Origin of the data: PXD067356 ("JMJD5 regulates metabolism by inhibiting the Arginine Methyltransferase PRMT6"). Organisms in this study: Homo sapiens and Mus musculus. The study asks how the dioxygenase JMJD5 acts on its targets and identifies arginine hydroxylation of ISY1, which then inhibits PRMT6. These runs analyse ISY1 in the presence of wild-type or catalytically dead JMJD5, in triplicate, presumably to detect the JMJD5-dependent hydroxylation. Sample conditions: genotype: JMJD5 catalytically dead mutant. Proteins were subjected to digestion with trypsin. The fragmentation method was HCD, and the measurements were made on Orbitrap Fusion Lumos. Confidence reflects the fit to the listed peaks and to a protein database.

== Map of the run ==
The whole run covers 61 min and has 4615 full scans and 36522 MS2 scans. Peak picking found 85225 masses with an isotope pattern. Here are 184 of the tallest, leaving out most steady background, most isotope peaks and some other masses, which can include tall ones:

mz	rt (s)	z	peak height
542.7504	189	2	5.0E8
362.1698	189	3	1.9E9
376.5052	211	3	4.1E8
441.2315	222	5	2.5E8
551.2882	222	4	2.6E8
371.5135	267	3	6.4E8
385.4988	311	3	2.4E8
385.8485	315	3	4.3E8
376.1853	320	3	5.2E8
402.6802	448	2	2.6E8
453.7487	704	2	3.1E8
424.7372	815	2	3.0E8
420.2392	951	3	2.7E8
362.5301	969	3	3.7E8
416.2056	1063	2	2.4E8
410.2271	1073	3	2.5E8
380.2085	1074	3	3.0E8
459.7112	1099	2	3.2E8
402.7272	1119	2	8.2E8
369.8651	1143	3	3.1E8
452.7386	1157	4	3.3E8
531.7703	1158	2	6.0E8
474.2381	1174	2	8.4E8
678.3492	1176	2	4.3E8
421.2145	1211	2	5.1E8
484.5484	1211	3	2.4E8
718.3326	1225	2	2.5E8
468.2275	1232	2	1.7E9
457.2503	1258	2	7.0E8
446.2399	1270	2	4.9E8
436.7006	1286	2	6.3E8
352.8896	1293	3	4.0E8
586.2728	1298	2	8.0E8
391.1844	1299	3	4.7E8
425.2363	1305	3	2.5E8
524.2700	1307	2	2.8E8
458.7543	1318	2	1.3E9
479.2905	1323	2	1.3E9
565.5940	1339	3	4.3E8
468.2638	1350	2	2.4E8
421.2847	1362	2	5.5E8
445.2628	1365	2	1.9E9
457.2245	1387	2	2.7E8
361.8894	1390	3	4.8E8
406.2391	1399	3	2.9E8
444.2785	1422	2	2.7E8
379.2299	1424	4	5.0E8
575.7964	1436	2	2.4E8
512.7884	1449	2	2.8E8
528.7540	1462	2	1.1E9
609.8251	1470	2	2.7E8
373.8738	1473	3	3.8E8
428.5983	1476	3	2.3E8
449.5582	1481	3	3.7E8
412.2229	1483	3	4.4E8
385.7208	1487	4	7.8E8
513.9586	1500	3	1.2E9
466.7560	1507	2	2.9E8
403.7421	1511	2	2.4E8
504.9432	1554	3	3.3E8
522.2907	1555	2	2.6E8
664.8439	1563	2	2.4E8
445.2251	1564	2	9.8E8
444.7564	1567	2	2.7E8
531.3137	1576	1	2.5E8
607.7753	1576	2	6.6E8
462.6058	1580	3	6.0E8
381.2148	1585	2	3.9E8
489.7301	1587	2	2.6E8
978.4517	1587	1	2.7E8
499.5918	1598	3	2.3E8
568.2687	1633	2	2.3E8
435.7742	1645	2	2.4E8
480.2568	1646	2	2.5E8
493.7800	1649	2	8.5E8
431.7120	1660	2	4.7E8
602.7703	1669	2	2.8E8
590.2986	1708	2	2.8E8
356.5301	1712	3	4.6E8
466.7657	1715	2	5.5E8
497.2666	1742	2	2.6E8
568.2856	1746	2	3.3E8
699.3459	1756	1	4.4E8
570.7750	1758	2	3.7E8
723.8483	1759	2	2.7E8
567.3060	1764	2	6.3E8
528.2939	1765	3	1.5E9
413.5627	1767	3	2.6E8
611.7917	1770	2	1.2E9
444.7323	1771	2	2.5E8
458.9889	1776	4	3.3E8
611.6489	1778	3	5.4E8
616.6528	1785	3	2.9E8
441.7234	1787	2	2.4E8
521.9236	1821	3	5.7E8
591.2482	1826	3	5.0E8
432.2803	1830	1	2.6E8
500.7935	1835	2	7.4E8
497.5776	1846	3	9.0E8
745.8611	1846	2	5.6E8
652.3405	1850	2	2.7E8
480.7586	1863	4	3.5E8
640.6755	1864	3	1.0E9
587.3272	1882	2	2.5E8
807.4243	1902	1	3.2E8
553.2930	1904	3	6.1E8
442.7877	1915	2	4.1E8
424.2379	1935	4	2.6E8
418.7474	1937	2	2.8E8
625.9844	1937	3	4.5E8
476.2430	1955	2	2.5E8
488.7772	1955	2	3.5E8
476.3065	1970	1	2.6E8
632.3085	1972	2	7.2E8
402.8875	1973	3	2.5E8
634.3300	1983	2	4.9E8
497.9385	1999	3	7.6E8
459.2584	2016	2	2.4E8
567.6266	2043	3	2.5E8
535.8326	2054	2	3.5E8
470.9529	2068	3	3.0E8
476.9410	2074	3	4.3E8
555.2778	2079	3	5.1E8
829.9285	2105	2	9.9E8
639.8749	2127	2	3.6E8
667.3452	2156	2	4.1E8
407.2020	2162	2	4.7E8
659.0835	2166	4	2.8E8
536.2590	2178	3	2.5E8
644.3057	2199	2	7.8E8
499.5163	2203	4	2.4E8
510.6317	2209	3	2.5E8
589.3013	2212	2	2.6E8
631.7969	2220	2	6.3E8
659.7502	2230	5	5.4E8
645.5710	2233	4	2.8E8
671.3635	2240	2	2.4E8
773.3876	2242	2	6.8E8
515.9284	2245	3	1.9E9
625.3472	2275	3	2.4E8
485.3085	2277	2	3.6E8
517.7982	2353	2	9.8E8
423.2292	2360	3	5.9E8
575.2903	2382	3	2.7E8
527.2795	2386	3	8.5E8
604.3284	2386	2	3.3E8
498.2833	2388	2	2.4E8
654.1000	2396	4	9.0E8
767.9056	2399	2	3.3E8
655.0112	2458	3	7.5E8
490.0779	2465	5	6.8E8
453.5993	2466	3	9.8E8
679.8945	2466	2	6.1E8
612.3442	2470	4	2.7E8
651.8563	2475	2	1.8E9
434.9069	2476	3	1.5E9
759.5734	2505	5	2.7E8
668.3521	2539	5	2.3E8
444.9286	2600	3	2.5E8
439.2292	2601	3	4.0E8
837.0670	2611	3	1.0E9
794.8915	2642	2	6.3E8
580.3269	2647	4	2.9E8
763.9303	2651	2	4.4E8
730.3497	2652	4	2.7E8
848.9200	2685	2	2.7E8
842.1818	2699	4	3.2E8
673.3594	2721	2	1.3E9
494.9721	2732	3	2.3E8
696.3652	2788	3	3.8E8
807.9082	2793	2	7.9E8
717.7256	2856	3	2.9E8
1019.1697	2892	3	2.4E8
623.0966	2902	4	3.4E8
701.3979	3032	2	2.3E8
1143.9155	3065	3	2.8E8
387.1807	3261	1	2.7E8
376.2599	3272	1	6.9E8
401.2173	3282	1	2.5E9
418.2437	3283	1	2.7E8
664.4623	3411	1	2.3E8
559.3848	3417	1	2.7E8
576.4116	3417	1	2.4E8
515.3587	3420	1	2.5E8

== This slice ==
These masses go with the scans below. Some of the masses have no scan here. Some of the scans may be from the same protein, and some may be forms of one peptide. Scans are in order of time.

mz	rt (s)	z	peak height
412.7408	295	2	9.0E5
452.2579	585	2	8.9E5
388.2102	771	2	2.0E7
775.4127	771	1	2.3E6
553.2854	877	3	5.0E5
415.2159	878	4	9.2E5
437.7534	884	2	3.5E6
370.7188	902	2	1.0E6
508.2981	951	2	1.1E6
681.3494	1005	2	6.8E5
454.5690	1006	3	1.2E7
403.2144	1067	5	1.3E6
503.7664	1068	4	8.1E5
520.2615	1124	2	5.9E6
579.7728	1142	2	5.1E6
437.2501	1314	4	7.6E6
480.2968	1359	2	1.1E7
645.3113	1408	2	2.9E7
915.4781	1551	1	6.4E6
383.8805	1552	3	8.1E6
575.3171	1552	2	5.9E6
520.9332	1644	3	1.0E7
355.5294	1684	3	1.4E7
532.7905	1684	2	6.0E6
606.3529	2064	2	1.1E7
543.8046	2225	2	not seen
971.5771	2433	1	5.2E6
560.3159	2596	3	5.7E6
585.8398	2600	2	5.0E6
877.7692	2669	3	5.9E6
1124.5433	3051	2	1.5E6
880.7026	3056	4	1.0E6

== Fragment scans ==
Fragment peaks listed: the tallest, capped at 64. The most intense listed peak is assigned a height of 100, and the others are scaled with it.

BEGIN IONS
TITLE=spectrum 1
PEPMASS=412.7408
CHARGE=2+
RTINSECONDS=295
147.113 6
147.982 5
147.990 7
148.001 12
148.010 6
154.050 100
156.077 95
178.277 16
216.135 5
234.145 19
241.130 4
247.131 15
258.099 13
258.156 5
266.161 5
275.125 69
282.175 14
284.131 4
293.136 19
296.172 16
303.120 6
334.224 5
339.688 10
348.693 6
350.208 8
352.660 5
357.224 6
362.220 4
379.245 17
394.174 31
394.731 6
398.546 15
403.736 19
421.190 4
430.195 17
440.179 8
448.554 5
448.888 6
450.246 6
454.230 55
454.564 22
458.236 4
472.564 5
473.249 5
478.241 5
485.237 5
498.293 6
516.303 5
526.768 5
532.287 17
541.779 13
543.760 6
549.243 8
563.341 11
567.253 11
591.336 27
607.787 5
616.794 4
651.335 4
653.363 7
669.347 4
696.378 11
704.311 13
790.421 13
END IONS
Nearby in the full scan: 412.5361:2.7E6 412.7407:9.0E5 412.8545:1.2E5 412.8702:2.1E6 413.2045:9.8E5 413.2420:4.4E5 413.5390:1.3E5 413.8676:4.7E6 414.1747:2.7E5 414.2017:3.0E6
First choice: TRVPHSK
Match confidence: probable, 90%
Competing matches: none found
Source protein: Cyclin-T1 (CCNT1, O60563)
Fragment assignments: 147.113 y1 | 216.135 y2-H2O | 234.145 y2 | 241.130 b2-NH3 | 258.156 b2 | 296.172 b5^2+ | 339.688 b6^2+ | 357.224 b3 | 362.220 y6^2+ | 403.736 precursor-H2O^2+ | 450.246 y4-H2O | 563.341 a5 | 591.336 b5

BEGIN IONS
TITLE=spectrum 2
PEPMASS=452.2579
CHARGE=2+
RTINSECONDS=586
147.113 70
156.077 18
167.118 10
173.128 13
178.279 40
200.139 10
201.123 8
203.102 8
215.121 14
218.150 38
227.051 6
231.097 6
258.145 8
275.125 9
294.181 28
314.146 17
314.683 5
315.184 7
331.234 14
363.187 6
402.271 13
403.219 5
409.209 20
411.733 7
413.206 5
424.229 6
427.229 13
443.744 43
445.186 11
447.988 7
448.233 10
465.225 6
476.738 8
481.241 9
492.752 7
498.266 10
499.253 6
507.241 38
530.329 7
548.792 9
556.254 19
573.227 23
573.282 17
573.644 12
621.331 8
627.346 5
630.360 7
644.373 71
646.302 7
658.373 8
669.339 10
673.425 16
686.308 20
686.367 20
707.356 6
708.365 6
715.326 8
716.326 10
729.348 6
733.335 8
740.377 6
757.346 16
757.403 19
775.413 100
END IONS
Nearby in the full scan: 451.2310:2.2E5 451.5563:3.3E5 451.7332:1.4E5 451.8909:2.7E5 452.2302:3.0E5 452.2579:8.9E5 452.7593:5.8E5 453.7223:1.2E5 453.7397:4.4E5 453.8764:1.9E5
First choice: KMNQALAK
Match confidence: confident, 99%
Competing matches: none found
Source protein: HAUS augmin-like complex subunit 2 (HAUS2, Q9NVX0)
Fragment assignments: 147.113 y1 | 201.123 y2-NH3 | 218.150 y2 | 314.146 internal NQA | 331.234 y3 | 402.271 y4 | 427.229 internal NQAL | 443.744 precursor-NH3^2+ | 445.186 internal MNQA | 530.329 y5 | 556.254 b5-NH3 | 573.282 b5 | 627.346 y6-NH3 | 644.373 y6 | 658.373 a6 | 669.339 b6-NH3 | 686.367 b6 | 740.377 b7-NH3 | 757.403 b7 | 775.413 y7
Looks chimeric with: KAESTESIGSSEK, 3+, precursor 451.56. Ions: 200.139 b2 | 363.187 y3 | 507.241 y5 | 646.302 b6 | 707.356 y7 | 733.335 b7

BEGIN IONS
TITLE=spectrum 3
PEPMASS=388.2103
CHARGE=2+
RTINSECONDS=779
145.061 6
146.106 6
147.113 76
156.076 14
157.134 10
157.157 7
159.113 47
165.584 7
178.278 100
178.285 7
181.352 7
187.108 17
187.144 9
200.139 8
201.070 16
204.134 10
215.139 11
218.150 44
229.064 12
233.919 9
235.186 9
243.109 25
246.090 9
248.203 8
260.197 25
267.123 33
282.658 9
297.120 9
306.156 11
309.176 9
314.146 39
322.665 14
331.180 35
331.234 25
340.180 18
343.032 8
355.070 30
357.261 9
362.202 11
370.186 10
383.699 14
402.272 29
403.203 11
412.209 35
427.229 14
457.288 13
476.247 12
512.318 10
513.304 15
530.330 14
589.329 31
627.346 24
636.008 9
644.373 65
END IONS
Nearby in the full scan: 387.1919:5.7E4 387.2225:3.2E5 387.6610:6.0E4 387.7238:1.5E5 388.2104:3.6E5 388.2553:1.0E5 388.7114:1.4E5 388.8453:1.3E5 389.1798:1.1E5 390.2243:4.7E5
Relative to scan 2, this peptide measures about 128.10 Da lighter. Recurring here: that scan's y1, y2, y3, y4, y5 and y6.
First choice: MNQALAK
Match confidence: confident, 99%
Competing matches: none found
Source protein: HAUS augmin-like complex subunit 2 (HAUS2, Q9NVX0)
Fragment assignments: 147.113 y1 | 200.139 y2-H2O | 218.150 y2 | 229.064 b2-NH3 | 246.090 b2 | 314.146 internal NQA | 331.234 y3 | 402.272 y4 | 427.229 internal NQAL | 513.304 y5-NH3 | 530.330 y5 | 627.346 y6-NH3 | 644.373 y6

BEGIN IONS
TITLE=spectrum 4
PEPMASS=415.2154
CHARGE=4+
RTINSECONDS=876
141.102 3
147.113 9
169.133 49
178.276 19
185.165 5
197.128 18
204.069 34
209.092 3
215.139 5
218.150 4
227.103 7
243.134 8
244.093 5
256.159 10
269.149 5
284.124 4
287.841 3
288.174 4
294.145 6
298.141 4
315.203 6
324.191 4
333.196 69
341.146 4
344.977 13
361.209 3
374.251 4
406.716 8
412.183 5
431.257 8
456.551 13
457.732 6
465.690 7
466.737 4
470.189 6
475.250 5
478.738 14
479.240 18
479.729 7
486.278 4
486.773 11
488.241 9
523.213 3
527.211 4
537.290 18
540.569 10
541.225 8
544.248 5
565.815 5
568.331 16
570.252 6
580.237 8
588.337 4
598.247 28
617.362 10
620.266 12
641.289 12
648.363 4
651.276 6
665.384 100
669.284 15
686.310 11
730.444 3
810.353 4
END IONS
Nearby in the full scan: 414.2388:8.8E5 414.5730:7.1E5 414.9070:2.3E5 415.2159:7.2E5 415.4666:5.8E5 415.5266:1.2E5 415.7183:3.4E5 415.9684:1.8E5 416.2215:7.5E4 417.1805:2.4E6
First choice: APEGGEGAQPVPGHARK
Match confidence: confident, 99%
Competing matches: none found
Source protein: BCL-6 corepressor (BCOR, Q6W2J9)
Fragment assignments: 141.102 a2 | 147.113 y1 | 169.133 internal PV-CO | 197.128 internal PV | 209.092 internal PE-H2O | 227.103 internal PE | 244.093 internal EGG | 256.159 y4^2+ | 284.124 internal PEG | 287.841 y8^3+ | 288.174 y8^3+ isotope | 298.141 b3 | 333.196 y6^2+ | 341.146 internal PEGG | 374.251 y3 | 412.183 b5 | 431.257 y8^2+ | 470.189 internal PEGGE | 486.773 y9-NH3^2+ | 523.213 b6-H2O | 527.211 internal PEGGEG | 541.225 b6 | 568.331 y5 | 570.252 a7 | 580.237 b7-H2O | 598.247 b7 | 641.289 a8 | 648.363 y6-NH3 | 651.276 b8-H2O | 665.384 y6 | 669.284 b8

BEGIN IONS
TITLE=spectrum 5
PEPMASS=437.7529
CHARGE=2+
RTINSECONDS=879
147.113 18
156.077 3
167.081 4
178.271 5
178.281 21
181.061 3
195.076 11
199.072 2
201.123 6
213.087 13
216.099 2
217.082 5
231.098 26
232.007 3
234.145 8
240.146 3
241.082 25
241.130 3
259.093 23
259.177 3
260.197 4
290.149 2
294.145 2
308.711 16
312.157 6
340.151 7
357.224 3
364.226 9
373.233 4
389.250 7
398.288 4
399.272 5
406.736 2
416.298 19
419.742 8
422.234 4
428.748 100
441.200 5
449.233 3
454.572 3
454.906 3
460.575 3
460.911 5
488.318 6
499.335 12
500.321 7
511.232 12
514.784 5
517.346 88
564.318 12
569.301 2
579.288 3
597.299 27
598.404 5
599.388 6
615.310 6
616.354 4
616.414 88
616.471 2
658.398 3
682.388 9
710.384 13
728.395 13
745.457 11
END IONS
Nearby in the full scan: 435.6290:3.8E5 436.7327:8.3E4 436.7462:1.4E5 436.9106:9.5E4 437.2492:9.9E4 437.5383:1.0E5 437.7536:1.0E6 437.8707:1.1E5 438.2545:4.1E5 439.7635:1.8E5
First choice: EEVTRLK
Match confidence: confident, 99%
Competing matches: none found
Source protein: Isoform 3 of Kinesin-like protein KIF1B (KIF1B, O60333-3) (or a close relative)
Fragment assignments: 147.113 y1 | 201.123 internal VT | 231.098 a2 | 241.082 b2-H2O | 259.093 b2 | 259.177 y4^2+ | 260.197 y2 | 308.711 y5^2+ | 340.151 b3-H2O | 357.224 internal VTR | 364.226 y6-H2O^2+ | 373.233 y6^2+ | 398.288 y3-H2O | 399.272 y3-NH3 | 416.298 y3 | 428.748 precursor-H2O^2+ | 441.200 b4-H2O | 499.335 y4-H2O | 500.321 y4-NH3 | 517.346 y4 | 597.299 b5-H2O | 598.404 y5-H2O | 599.388 y5-NH3 | 615.310 b5 | 616.414 y5 | 710.384 b6-H2O | 728.395 b6 | 745.457 y6

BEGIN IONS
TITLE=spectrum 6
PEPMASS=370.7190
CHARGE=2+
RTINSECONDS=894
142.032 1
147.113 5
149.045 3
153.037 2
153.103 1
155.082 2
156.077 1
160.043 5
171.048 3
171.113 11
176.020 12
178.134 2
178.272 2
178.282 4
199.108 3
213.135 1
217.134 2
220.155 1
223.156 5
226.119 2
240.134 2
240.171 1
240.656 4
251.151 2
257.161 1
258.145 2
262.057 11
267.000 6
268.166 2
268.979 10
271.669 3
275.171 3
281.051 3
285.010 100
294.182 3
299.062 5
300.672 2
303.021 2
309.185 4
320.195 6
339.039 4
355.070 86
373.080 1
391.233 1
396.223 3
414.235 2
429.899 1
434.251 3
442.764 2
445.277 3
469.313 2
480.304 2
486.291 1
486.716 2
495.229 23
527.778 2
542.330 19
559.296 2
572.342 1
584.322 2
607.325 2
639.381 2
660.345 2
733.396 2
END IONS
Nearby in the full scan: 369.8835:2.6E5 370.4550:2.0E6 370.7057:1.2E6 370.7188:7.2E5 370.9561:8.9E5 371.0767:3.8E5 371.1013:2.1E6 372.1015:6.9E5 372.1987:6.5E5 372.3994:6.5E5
First choice: TPPGIQK
Match confidence: probable, 90%
Competing matches: none found
Source protein: BCL-6 corepressor (BCOR, Q6W2J9)
Fragment assignments: 147.113 y1 | 171.113 a2 | 199.108 b2 | 257.161 y2-H2O | 258.145 y2-NH3 | 268.166 a3 | 271.669 y5^2+ | 275.171 y2 | 320.195 y6^2+ | 445.277 y4 | 542.330 y5 | 639.381 y6

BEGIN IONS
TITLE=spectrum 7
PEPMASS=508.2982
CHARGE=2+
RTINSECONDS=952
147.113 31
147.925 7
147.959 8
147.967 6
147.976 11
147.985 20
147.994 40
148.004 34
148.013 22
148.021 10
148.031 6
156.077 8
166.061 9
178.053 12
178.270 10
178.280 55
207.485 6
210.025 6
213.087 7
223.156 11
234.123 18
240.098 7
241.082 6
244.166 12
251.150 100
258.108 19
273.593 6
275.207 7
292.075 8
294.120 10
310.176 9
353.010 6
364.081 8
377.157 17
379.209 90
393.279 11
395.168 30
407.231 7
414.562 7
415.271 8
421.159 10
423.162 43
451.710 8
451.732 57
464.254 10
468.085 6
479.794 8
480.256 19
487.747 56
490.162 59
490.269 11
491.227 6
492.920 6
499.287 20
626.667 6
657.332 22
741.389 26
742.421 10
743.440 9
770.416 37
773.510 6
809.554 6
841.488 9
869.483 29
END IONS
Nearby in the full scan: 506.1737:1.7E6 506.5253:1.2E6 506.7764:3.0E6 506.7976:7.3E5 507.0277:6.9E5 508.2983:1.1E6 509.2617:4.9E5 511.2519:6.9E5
First choice: no peptide assigned

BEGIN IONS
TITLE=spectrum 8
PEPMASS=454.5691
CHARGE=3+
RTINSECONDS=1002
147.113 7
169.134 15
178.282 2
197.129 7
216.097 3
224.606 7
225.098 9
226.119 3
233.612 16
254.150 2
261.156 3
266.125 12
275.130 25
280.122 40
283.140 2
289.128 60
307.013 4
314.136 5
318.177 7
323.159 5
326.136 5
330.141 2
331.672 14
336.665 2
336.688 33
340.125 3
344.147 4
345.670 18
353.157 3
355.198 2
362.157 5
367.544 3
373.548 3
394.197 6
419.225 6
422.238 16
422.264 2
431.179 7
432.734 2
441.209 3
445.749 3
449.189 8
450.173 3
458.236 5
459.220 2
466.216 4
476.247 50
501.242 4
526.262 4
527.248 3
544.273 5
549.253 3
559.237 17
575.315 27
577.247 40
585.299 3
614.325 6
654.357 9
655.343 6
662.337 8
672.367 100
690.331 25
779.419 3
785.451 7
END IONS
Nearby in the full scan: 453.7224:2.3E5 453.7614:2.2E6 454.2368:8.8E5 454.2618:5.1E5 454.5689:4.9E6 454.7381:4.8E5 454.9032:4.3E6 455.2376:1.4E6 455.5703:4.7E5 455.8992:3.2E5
First choice: HSHSQLPVGTGNK
Match confidence: confident, 99%
Competing matches: none found
Source protein: Cyclin-T1 (CCNT1, O60563)
Fragment assignments: 147.113 y1 | 169.134 internal PV-CO | 197.129 internal PV | 216.097 internal SQ | 225.098 b2 | 254.150 internal PVG | 261.156 y2 | 280.122 b5-H2O^2+ | 289.128 b5^2+ | 318.177 y3 | 330.141 internal GTGN | 336.665 b6-H2O^2+ | 336.688 y7^2+ | 344.147 b3-H2O | 345.670 b6^2+ | 353.157 internal HSQ | 355.198 internal PVGT | 362.157 b3 | 394.197 b7^2+ | 419.225 y4 | 431.179 b4-H2O | 449.189 b4 | 458.236 y5-H2O | 459.220 y5-NH3 | 476.247 y5 | 526.262 internal PVGTGN | 549.253 a5 | 559.237 b5-H2O | 575.315 y6 | 577.247 b5 | 654.357 y7-H2O | 655.343 y7-NH3 | 662.337 a6 | 672.367 y7 | 690.331 b6 | 785.451 y8

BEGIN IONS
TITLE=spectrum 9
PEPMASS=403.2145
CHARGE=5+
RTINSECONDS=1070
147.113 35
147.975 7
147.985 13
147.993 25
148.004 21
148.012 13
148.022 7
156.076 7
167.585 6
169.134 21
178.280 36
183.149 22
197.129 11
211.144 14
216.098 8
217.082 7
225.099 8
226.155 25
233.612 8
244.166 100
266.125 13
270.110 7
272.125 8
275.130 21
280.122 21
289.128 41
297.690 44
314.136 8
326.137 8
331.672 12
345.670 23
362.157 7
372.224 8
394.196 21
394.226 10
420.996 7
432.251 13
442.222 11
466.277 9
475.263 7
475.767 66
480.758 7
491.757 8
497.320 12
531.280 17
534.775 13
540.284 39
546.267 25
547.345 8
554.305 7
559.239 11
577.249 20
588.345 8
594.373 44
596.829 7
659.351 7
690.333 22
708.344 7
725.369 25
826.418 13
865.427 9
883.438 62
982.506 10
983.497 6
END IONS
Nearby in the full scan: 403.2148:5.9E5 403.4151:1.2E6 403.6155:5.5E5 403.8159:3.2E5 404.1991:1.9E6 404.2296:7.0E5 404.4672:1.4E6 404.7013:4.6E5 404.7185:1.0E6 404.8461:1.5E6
Compared with scan 8, this peptide measures about 650.35 Da heavier. Recurring here: that scan's b2, b3, b5, b5^2+, b6, b6^2+, b7^2+ and y1.
First choice: HSHSQLPVGTGNKRPGDPK
Match confidence: probable, 90%
Competing matches: none found
Source protein: Cyclin-T1 (CCNT1, O60563)
Fragment assignments: 147.113 y1 | 216.098 internal GTG | 225.099 b2 | 226.155 y2-H2O | 244.166 y2 | 270.110 internal PGD | 280.122 b5-H2O^2+ | 289.128 b5^2+ | 345.670 b6^2+ | 362.157 b3 | 394.196 b7^2+ | 475.767 y9-H2O^2+ | 559.239 b5-H2O | 577.249 b5 | 690.333 b6

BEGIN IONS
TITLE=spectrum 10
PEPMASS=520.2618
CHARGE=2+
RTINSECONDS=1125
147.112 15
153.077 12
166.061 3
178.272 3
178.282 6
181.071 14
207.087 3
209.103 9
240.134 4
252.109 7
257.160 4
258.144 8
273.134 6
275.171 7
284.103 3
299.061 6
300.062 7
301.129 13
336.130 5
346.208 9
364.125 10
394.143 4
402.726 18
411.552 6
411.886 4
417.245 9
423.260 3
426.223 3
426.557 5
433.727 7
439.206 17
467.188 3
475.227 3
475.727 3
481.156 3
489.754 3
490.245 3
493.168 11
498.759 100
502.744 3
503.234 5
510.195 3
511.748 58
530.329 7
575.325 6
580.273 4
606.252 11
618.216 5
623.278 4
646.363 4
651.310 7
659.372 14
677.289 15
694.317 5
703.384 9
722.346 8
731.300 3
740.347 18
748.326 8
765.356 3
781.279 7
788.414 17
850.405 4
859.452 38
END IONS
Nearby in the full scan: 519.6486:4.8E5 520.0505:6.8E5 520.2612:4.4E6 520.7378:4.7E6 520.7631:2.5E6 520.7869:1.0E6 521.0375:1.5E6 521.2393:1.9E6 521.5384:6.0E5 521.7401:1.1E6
First choice: [Carbamyl]-HAEELAAQK
Match confidence: probable, 90%
Competing matches: none found
Source protein: Cyclin-T1 (CCNT1, O60563)
Fragment assignments: 147.112 y1 | 153.077 a1 | 181.071 b1 | 252.109 b2 | 257.160 y2-H2O | 258.144 y2-NH3 | 275.171 y2 | 346.208 y3 | 417.245 y4 | 510.195 b4 | 511.748 precursor-NH3^2+ | 530.329 y5 | 623.278 b5 | 659.372 y6 | 694.317 b6 | 765.356 b7 | 788.414 y7 | 859.452 y8

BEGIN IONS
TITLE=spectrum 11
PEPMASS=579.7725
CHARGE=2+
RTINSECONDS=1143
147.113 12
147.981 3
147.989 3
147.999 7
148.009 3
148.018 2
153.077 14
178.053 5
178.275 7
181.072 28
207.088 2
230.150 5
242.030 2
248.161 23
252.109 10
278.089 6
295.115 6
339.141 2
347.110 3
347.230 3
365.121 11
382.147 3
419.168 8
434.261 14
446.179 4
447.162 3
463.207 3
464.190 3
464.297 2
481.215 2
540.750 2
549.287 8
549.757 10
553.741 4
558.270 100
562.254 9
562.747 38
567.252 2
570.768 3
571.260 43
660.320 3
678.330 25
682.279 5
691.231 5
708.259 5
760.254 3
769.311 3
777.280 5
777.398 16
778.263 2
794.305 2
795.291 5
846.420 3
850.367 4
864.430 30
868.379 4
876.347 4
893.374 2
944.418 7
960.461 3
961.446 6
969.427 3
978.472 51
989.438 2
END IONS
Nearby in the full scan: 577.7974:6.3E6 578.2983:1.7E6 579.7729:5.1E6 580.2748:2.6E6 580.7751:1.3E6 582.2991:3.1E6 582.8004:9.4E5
First choice: [Carbamyl]-HNSVEDSVTK
Match confidence: probable, 90%
Competing matches: none found
Source protein: Cyclin-T1 (CCNT1, O60563)
Fragment assignments: 147.113 y1 | 153.077 a1 | 181.072 b1 | 230.150 y2-H2O | 248.161 y2 | 278.089 b2-NH3 | 295.115 b2 | 347.230 y3 | 365.121 b3-NH3 | 382.147 b3 | 434.261 y4 | 463.207 b4-H2O | 464.190 b4-NH3 | 481.215 b4 | 549.287 y5 | 570.768 precursor-H2O^2+ | 571.260 precursor-NH3^2+ | 660.320 y6-H2O | 678.330 y6 | 708.259 b6-NH3 | 777.398 y7 | 794.305 b7-H2O | 795.291 b7-NH3 | 846.420 y8-H2O | 864.430 y8 | 893.374 b8-H2O | 960.461 y9-H2O | 961.446 y9-NH3 | 978.472 y9

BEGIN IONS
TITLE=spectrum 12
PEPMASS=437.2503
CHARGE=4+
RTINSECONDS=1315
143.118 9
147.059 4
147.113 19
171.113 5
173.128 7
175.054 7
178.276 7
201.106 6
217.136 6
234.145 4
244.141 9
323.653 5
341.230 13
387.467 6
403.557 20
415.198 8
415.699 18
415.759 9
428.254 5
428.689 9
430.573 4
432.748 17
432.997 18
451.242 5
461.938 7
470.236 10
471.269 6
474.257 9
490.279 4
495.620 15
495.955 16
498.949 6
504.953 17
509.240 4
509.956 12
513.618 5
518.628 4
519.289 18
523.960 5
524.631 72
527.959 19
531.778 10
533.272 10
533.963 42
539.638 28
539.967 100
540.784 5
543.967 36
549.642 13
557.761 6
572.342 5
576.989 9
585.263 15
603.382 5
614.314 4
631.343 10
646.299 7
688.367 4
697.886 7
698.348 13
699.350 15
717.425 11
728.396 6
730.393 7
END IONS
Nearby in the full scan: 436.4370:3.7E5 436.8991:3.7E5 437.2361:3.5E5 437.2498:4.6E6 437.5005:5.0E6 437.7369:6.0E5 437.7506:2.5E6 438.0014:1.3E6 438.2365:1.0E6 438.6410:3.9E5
First choice: VAVRVRPFNSRETSK
Match confidence: probable, 95%
Competing matches: none found
Source protein: Isoform 3 of Kinesin-like protein KIF1B (KIF1B, O60333-3) (or a close relative)
Fragment assignments: 143.118 a2 | 147.113 y1 | 171.113 b2 | 234.145 y2 | 341.230 b6^2+ | 428.254 b11^3+ | 432.748 precursor-H2O^4+ | 432.997 precursor-NH3^4+ | 471.269 b12^3+ | 504.953 b13^3+ | 533.272 y9^2+ | 533.963 b14^3+ | 549.642 y14^3+ | 697.886 b12-NH3^2+ | 730.393 y12-NH3^2+

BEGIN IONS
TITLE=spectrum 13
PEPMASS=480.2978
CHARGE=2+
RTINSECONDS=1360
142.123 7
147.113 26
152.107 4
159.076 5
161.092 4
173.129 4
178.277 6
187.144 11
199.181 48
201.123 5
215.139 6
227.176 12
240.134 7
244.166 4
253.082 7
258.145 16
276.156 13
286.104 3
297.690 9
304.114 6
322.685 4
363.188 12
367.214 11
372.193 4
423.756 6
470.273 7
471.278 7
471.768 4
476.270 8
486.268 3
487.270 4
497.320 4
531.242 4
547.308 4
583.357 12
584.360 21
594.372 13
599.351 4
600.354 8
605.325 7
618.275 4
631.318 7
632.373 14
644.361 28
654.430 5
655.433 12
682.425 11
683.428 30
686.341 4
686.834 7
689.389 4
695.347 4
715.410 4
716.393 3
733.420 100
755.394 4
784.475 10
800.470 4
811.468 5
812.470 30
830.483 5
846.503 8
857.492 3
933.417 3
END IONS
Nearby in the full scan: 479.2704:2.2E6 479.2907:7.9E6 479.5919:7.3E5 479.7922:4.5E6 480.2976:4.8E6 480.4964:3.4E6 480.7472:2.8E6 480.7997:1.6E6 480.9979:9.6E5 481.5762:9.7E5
First choice: LITSLREK
Match confidence: confident, 98%
Competing matches: none found
Source protein: Isoform 3 of Kinesin-like protein KIF1B (KIF1B, O60333-3) (or a close relative)
Fragment assignments: 147.113 y1 | 199.181 a2 | 227.176 b2 | 258.145 y2-H2O | 276.156 y2 | 367.214 y6^2+ | 423.756 y7^2+ | 486.268 internal SLRE | 632.373 y5 | 715.410 y6-H2O | 716.393 y6-NH3 | 733.420 y6 | 846.503 y7
Looks chimeric with: LRAELVEK, 2+, precursor 479.29. Ions: 470.273 b4 | 583.357 b5 | 682.425 b6 | 811.468 b7

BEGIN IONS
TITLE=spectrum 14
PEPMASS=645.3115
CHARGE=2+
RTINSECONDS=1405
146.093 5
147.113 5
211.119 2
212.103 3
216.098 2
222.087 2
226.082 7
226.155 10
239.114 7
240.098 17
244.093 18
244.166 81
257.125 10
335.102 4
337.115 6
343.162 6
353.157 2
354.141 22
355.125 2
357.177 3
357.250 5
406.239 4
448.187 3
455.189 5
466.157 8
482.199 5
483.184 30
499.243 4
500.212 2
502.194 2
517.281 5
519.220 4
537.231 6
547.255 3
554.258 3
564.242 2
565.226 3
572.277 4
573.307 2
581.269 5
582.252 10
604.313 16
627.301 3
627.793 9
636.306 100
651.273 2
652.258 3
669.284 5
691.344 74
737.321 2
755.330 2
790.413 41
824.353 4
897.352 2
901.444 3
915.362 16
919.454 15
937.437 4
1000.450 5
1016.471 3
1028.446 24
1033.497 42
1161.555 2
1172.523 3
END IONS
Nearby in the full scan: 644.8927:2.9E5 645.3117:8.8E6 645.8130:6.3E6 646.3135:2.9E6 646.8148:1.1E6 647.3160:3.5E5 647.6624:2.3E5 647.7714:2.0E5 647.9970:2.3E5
First choice: QQNEVSSC[Carbamidomethyl]IPK
Match confidence: confident, 99%
Competing matches: none found
Source protein: HAUS augmin-like complex subunit 2 (HAUS2, Q9NVX0)
Fragment assignments: 147.113 y1 | 216.098 internal NE-CO | 226.082 internal NE-H2O | 226.155 y2-H2O | 239.114 b2-H2O | 240.098 b2-NH3 | 244.093 internal NE | 244.166 y2 | 257.125 b2 | 335.102 internal SSC[Carbamidomethyl] | 343.162 internal NEV | 353.157 b3-H2O | 354.141 b3-NH3 | 357.250 y3 | 448.187 internal SSC[Carbamidomethyl]I | 482.199 b4-H2O | 483.184 b4-NH3 | 500.212 b4 | 517.281 y4 | 572.277 y10-H2O^2+ | 581.269 b5-H2O | 582.252 b5-NH3 | 604.313 y5 | 636.306 precursor-H2O^2+ | 669.284 b6-NH3 | 691.344 y6 | 755.330 b7-H2O | 790.413 y7 | 901.444 y8-H2O | 915.362 b8-H2O | 919.454 y8 | 1016.471 y9-NH3 | 1028.446 b9-H2O | 1033.497 y9 | 1161.555 y10

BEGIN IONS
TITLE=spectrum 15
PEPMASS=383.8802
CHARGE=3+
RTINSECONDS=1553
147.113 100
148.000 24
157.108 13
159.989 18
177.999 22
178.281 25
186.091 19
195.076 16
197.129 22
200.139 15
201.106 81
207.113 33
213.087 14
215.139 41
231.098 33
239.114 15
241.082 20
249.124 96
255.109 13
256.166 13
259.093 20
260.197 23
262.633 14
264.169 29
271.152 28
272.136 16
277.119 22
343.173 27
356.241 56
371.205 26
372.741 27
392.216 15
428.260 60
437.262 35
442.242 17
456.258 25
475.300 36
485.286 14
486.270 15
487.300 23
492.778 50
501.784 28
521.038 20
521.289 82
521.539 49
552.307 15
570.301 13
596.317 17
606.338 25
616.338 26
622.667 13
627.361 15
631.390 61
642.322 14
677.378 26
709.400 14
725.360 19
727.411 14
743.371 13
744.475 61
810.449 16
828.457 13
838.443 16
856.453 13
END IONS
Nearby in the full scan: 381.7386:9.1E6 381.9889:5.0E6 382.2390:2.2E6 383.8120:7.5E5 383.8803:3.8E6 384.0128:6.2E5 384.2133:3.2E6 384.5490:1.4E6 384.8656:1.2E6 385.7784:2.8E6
First choice: FEELNRTLK
Match confidence: confident, 99%
Competing matches: none found
Source protein: Eukaryotic translation initiation factor 3 subunit L (EIF3L, Q9Y262)
Fragment assignments: 147.113 y1 | 249.124 a2 | 260.197 y2 | 277.119 b2 | 372.741 y6^2+ | 428.260 y7-H2O^2+ | 437.262 y7^2+ | 485.286 internal LNRT | 492.778 y8-H2O^2+ | 501.784 y8^2+ | 631.390 y5 | 744.475 y6

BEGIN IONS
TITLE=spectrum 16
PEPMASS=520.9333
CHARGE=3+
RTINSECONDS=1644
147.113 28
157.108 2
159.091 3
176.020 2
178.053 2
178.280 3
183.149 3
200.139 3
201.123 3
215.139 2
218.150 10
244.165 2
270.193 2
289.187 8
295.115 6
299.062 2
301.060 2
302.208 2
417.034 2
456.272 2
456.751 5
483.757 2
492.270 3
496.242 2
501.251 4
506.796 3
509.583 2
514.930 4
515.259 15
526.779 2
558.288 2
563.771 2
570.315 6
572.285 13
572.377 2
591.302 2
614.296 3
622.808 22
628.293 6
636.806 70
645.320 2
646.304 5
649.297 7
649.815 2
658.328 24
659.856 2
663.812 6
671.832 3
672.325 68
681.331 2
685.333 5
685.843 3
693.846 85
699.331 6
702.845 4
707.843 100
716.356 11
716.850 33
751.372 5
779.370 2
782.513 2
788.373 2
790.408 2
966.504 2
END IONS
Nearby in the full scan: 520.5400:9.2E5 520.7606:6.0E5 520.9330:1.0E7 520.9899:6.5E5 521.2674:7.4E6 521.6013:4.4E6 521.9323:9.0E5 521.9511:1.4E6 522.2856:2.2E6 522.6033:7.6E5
First choice: RIWNWRAC[Carbamidomethyl]EAAK
Match confidence: confident, 99%
Competing matches: none found
Source protein: Cyclin-T1 (CCNT1, O60563)
Fragment assignments: 147.113 y1 | 159.091 imm W | 200.139 y2-H2O | 201.123 y2-NH3 | 218.150 y2 | 270.193 b2 | 289.187 y3 | 456.272 b3 | 456.751 b6^2+ | 483.757 b7-NH3^2+ | 492.270 b7^2+ | 496.242 y8^2+ | 514.930 precursor-H2O^3+ | 515.259 precursor-NH3^3+ | 563.771 b8-NH3^2+ | 570.315 b4 | 572.285 b8^2+ | 628.293 b9-NH3^2+ | 636.806 b9^2+ | 646.304 y10^2+ | 649.297 y6 | 663.812 b10-NH3^2+ | 672.325 b10^2+ | 693.846 y11-H2O^2+ | 699.331 b11-NH3^2+ | 702.845 y11^2+ | 707.843 b11^2+ | 788.373 y7-NH3 | 966.504 b7-NH3

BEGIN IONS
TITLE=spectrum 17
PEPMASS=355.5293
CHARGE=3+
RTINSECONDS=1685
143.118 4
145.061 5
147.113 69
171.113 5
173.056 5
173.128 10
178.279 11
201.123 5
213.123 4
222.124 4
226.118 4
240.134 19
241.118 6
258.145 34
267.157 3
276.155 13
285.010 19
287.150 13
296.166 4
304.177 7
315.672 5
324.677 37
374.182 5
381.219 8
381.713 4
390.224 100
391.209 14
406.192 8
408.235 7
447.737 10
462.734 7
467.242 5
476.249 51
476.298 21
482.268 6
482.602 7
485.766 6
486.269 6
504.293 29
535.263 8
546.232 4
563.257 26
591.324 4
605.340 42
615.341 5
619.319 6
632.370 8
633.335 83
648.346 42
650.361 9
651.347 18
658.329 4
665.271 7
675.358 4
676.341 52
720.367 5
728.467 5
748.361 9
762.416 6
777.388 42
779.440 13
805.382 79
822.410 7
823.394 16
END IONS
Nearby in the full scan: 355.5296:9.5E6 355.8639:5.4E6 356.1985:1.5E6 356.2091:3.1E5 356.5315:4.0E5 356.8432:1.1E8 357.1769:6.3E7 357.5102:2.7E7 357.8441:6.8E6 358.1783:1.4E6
First choice: IGDFRSLEK
Match confidence: confident, 99%
Competing matches: none found
Source protein: Apoptosis-inducing factor 1, mitochondrial (AIFM1, O95831)
Fragment assignments: 143.118 a2 | 147.113 y1 | 171.113 b2 | 258.145 a3 | 276.155 y2 | 381.219 y6-H2O^2+ | 381.713 y6-NH3^2+ | 390.224 y6^2+ | 391.209 internal FRS | 447.737 y7^2+ | 467.242 y8-H2O^2+ | 476.249 y8^2+ | 486.269 internal RSLE | 504.293 internal FRSL | 615.341 y5-NH3 | 632.370 y5 | 648.346 a6 | 658.329 b6-H2O | 676.341 b6 | 762.416 y6-NH3 | 779.440 y6

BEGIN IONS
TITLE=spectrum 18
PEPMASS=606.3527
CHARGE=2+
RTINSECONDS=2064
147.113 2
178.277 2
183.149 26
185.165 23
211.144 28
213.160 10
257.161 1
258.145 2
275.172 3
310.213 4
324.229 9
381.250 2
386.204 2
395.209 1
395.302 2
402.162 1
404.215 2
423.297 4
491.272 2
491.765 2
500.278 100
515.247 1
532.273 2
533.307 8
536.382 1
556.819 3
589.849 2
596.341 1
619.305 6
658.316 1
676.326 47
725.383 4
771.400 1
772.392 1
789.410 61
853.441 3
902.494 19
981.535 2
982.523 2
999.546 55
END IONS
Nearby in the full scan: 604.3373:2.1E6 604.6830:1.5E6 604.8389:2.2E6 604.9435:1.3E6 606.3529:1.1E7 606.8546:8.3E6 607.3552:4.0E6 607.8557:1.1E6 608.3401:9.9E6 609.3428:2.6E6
First choice: VLPLIGSQEQK
Match confidence: confident, 99%
Competing matches: none found
Source protein: Isoform 3 of Kinesin-like protein KIF1B (KIF1B, O60333-3) (or a close relative)
Fragment assignments: 147.113 y1 | 183.149 internal LP-CO | 185.165 a2 | 211.144 internal LP | 213.160 b2 | 257.161 y2-H2O | 258.145 y2-NH3 | 275.172 y2 | 310.213 b3 | 324.229 internal LPL | 381.250 internal PLIG | 386.204 y3-H2O | 395.209 y7^2+ | 395.302 a4 | 402.162 internal GSQE | 404.215 y3 | 423.297 b4 | 491.272 y9-H2O^2+ | 491.765 y9-NH3^2+ | 500.278 y9^2+ | 515.247 y4-NH3 | 532.273 y4 | 536.382 b5 | 556.819 y10^2+ | 596.341 internal PLIGSQ | 619.305 y5 | 658.316 y6-H2O | 676.326 y6 | 771.400 y7-H2O | 789.410 y7 | 902.494 y8 | 981.535 y9-H2O | 982.523 y9-NH3 | 999.546 y9

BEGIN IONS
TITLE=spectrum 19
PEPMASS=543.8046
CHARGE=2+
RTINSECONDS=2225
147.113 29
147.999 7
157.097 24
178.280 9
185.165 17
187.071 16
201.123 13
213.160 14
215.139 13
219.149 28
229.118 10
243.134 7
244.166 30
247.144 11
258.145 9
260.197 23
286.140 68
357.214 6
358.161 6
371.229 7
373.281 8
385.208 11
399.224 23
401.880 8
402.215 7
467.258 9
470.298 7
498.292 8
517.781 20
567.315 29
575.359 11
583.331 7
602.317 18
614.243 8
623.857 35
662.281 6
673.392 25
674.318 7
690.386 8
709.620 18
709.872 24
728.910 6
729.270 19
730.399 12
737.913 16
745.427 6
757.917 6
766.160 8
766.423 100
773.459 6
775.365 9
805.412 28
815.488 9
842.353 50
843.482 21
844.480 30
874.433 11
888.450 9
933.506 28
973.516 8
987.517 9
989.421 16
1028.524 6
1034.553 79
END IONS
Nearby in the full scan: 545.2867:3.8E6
First choice: LEDILQEVK
Match confidence: probable, 90%
Competing matches: none found
Source protein: Isoform 3 of Kinesin-like protein KIF1B (KIF1B, O60333-3) (or a close relative)
Fragment assignments: 147.113 y1 | 215.139 a2 | 243.134 b2 | 357.214 y3-H2O | 358.161 b3 | 844.480 y7 | 973.516 y8

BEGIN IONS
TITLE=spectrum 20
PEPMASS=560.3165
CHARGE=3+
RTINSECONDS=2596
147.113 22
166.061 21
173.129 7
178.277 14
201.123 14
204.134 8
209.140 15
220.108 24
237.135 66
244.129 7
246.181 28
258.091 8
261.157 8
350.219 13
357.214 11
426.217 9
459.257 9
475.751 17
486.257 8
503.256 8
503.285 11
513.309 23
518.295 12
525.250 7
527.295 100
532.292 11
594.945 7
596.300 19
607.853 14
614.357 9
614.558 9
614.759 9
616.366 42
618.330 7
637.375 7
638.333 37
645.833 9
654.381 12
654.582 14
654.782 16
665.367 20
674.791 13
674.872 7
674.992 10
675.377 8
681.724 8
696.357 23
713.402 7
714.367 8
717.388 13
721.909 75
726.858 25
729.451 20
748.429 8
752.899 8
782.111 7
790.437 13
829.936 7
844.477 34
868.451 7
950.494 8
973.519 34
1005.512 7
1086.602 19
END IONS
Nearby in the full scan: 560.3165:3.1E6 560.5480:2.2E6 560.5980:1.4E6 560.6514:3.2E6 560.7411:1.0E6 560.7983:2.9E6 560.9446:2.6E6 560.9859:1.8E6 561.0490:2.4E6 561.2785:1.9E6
Against scan 19, this peptide measures about 592.33 Da heavier. Recurring here: that scan's y1, y7 and y8. Moved by the same mass: scan 19's b3 to 950.494 (b8 here).
First choice: VHIDKLEDILQEVK
Match confidence: confident, 99%
Competing matches: none found
Source protein: Isoform 3 of Kinesin-like protein KIF1B (KIF1B, O60333-3) (or a close relative)
Fragment assignments: 147.113 y1 | 209.140 a2 | 237.135 b2 | 244.129 internal DK | 246.181 y2 | 350.219 b3 | 357.214 y3-H2O | 475.751 b8^2+ | 486.257 y4-NH3 | 503.285 y4 | 527.295 y13^3+ | 532.292 b9^2+ | 607.853 y10^2+ | 616.366 y5 | 665.367 y11^2+ | 713.402 y12-NH3^2+ | 717.388 b12^2+ | 721.909 y12^2+ | 729.451 y6 | 790.437 y13^2+ | 844.477 y7 | 950.494 b8 | 973.519 y8 | 1086.602 y9

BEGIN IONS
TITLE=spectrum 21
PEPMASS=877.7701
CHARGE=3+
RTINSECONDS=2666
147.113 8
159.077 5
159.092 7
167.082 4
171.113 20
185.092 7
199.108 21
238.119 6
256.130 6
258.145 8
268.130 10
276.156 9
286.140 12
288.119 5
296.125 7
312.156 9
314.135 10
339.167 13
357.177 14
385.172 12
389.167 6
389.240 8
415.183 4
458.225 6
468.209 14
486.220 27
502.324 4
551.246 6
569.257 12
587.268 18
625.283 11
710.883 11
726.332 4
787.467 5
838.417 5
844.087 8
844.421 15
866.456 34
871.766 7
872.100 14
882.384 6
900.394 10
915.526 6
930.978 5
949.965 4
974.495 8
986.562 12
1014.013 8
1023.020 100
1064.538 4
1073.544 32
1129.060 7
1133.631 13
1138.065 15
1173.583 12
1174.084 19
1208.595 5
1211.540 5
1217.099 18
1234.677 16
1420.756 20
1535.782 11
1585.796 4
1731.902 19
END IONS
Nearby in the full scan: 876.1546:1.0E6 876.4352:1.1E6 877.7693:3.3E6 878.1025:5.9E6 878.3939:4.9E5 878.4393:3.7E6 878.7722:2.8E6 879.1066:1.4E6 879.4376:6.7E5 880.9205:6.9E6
First choice: TPSAETPSEPVDWTFAQRELLEK
Match confidence: confident, 99%
Competing matches: none found
Source protein: Isoform 3 of Kinesin-like protein KIF1B (KIF1B, O60333-3) (or a close relative)
Fragment assignments: 147.113 y1 | 159.077 internal SA | 159.092 imm W | 167.082 internal PS-H2O | 171.113 a2 | 185.092 internal PS | 199.108 b2 | 238.119 internal PSA-H2O | 256.130 internal PSA | 258.145 a3 | 268.130 b3-H2O | 276.156 y2 | 286.140 b3 | 288.119 internal SAE | 296.125 internal PSE-H2O | 312.156 internal PVD | 314.135 internal PSE | 339.167 b4-H2O | 357.177 b4 | 385.172 internal PSAE | 389.167 internal SAET | 389.240 y3 | 415.183 internal ETPS | 458.225 a5 | 468.209 b5-H2O | 486.220 b5 | 502.324 y4 | 569.257 b6-H2O | 587.268 b6 | 625.283 internal PSEPVD | 710.883 y11^2+ | 787.467 y6 | 844.087 y22^3+ | 844.421 y22^3+ isotope | 866.456 y14^2+ | 871.766 precursor-H2O^3+ | 872.100 precursor-NH3^3+ | 882.384 b9-H2O | 900.394 b9 | 915.526 y7 | 930.978 y15^2+ | 974.495 y16^2+ | 986.562 y8 | 1014.013 y17-H2O^2+ | 1023.020 y17^2+ | 1064.538 y18-H2O^2+ | 1073.544 y18^2+ | 1129.060 y19-H2O^2+ | 1133.631 y9 | 1138.065 y19^2+ | 1173.583 y20^2+ | 1174.084 y20^2+ isotope | 1208.595 y21-NH3^2+ | 1211.540 b12 | 1217.099 y21^2+ | 1234.677 y10 | 1420.756 y11 | 1535.782 y12 | 1731.902 y14

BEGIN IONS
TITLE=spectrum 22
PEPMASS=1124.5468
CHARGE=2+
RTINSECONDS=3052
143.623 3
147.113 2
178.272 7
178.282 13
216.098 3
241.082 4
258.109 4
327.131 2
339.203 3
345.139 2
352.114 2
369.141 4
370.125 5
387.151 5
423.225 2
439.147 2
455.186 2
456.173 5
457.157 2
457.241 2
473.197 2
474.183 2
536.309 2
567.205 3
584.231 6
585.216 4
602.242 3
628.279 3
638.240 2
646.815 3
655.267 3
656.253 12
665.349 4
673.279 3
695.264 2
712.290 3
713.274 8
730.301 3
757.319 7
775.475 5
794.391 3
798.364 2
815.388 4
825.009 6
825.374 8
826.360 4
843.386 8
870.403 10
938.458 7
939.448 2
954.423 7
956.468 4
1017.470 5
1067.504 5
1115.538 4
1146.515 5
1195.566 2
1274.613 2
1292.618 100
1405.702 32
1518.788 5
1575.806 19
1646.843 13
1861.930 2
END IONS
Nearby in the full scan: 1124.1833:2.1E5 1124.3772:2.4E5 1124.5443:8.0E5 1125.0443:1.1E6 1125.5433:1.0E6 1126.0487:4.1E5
First choice: QEESQAGIIPQLC[Carbamidomethyl]EELFEK
Match confidence: confident, 99%
Competing matches: none found
Source protein: Isoform 3 of Kinesin-like protein KIF1B (KIF1B, O60333-3) (or a close relative)
Fragment assignments: 147.113 y1 | 216.098 internal SQ | 241.082 b2-NH3 | 258.109 b2 | 327.131 internal ESQ-H2O | 339.203 internal IPQ | 345.139 internal ESQ | 369.141 b3-H2O | 370.125 b3-NH3 | 387.151 b3 | 423.225 y3 | 456.173 b4-H2O | 457.157 b4-NH3 | 474.183 b4 | 536.309 y4 | 584.231 b5-H2O | 585.216 b5-NH3 | 602.242 b5 | 628.279 internal PQLC[Carbamidomethyl]E | 646.815 y10^2+ | 655.267 b6-H2O | 656.253 b6-NH3 | 665.349 y5 | 673.279 b6 | 712.290 b7-H2O | 713.274 b7-NH3 | 730.301 b7 | 757.319 internal PQLC[Carbamidomethyl]EE | 794.391 y6 | 815.388 a8 | 825.374 b8-H2O | 826.360 b8-NH3 | 843.386 b8 | 938.458 b9-H2O | 939.448 b9-NH3 | 954.423 y7 | 956.468 b9 | 1067.504 y8 | 1115.538 precursor-H2O^2+ | 1195.566 y9 | 1274.613 y10-H2O | 1292.618 y10 | 1405.702 y11 | 1518.788 y12 | 1575.806 y13 | 1646.843 y14 | 1861.930 y16

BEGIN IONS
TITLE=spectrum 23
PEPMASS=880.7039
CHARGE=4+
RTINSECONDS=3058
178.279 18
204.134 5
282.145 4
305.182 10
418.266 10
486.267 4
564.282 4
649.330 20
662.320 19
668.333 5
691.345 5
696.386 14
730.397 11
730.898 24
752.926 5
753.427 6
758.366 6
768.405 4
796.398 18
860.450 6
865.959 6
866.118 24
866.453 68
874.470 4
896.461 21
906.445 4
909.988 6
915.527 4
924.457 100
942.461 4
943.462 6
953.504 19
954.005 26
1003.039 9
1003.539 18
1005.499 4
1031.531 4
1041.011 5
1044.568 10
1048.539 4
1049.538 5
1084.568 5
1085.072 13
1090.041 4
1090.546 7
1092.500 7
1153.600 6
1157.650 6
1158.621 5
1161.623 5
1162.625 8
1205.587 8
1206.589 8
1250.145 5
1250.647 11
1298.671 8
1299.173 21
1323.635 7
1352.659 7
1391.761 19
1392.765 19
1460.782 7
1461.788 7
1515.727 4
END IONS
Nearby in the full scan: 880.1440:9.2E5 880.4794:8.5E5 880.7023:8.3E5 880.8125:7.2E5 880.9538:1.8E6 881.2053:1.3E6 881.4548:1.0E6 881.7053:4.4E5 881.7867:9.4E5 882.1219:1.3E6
First choice: ERSIYFQPPSFYVSAQDLPHIENGGVAVLTGK
Match confidence: confident, 99%
Competing matches: none found
Source protein: Apoptosis-inducing factor 1, mitochondrial (AIFM1, O95831)
Fragment assignments: 204.134 y2 | 282.145 internal PPS | 305.182 y3 | 418.266 y4 | 486.267 b4 | 649.330 b5 | 691.345 internal PPSFYV | 696.386 y14^2+ | 752.926 y15^2+ | 753.427 y15^2+ isotope | 758.366 b12^2+ | 768.405 a6 | 796.398 b6 | 865.959 y17-NH3^2+ | 866.118 y25^3+ | 866.453 y25^3+ isotope | 874.470 y17^2+ | 896.461 a7 | 906.445 b7-H2O | 909.988 y18^2+ | 915.527 y10 | 924.457 b7 | 953.504 y19^2+ | 954.005 y19^2+ isotope | 1003.039 y20^2+ | 1003.539 y20^2+ isotope | 1044.568 y11 | 1084.568 y21^2+ | 1157.650 y12 | 1205.587 b10 | 1206.589 b10 isotope | 1250.145 y24^2+ | 1250.647 y24^2+ isotope | 1298.671 y25^2+ | 1299.173 y25^2+ isotope | 1352.659 b11 | 1391.761 y14 | 1392.765 y14 isotope | 1515.727 b12

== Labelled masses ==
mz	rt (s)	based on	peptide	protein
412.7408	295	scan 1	TRVPHSK	CCNT1
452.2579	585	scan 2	KMNQALAK	HAUS2
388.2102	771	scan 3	MNQALAK	HAUS2
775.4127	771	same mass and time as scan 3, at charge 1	MNQALAK	HAUS2
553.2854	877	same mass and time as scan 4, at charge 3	APEGGEGAQPVPGHARK	BCOR
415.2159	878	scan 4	APEGGEGAQPVPGHARK	BCOR
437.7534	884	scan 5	EEVTRLK	KIF1B (or a close relative)
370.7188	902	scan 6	TPPGIQK	BCOR
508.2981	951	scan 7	no label	-
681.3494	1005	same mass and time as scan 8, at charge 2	HSHSQLPVGTGNK	CCNT1
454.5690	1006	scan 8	HSHSQLPVGTGNK	CCNT1
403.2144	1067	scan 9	HSHSQLPVGTGNKRPGDPK	CCNT1
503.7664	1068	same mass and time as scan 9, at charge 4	HSHSQLPVGTGNKRPGDPK	CCNT1
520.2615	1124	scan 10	[Carbamyl]-HAEELAAQK	CCNT1
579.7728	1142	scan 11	[Carbamyl]-HNSVEDSVTK	CCNT1
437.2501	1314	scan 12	VAVRVRPFNSRETSK	KIF1B (or a close relative)
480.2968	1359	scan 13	LITSLREK	KIF1B (or a close relative)
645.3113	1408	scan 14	QQNEVSSC[Carbamidomethyl]IPK	HAUS2
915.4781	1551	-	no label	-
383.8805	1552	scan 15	FEELNRTLK	EIF3L
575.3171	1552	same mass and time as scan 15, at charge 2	FEELNRTLK	EIF3L
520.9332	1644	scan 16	RIWNWRAC[Carbamidomethyl]EAAK	CCNT1
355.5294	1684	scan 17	IGDFRSLEK	AIFM1
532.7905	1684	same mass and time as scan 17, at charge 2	IGDFRSLEK	AIFM1
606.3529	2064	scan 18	VLPLIGSQEQK	KIF1B (or a close relative)
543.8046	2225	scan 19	LEDILQEVK	KIF1B (or a close relative)
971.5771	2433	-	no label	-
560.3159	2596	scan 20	VHIDKLEDILQEVK	KIF1B (or a close relative)
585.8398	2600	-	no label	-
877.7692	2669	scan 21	TPSAETPSEPVDWTFAQRELLEK	KIF1B (or a close relative)
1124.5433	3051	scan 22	QEESQAGIIPQLC[Carbamidomethyl]EELFEK	KIF1B (or a close relative)
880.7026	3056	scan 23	ERSIYFQPPSFYVSAQDLPHIENGGVAVLTGK	AIFM1

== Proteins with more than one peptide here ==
- Scans 1, 8, 9, 10, 11 and 16: 6 peptides of Cyclin-T1 (CCNT1, O60563). These scans cover residues 254-265, 396-404, 493-502, 528-546 and 632-638 of its 726 residues.
- Scans 2, 3 and 14: 3 peptides of HAUS augmin-like complex subunit 2 (HAUS2, Q9NVX0). These scans cover residues 165-172 and 193-203 of its 235 residues.
- Scans 4 and 6: 2 peptides of BCL-6 corepressor (BCOR, Q6W2J9). These scans cover residues 151-157 and 396-412 of its 1755 residues.
- Scans 5, 12, 13, 18, 19, 20, 21 and 22: 8 peptides of Isoform 3 of Kinesin-like protein KIF1B (KIF1B, O60333-3). These scans cover residues 8-22, 111-129, 368-374, 601-623, 680-687, 821-834 and 857-867 of its 1153 residues. Each could also come from a close relative.
- Scans 17 and 23: 2 peptides of Apoptosis-inducing factor 1, mitochondrial (AIFM1, O95831). These scans cover residues 200-231 and 287-295 of its 613 residues.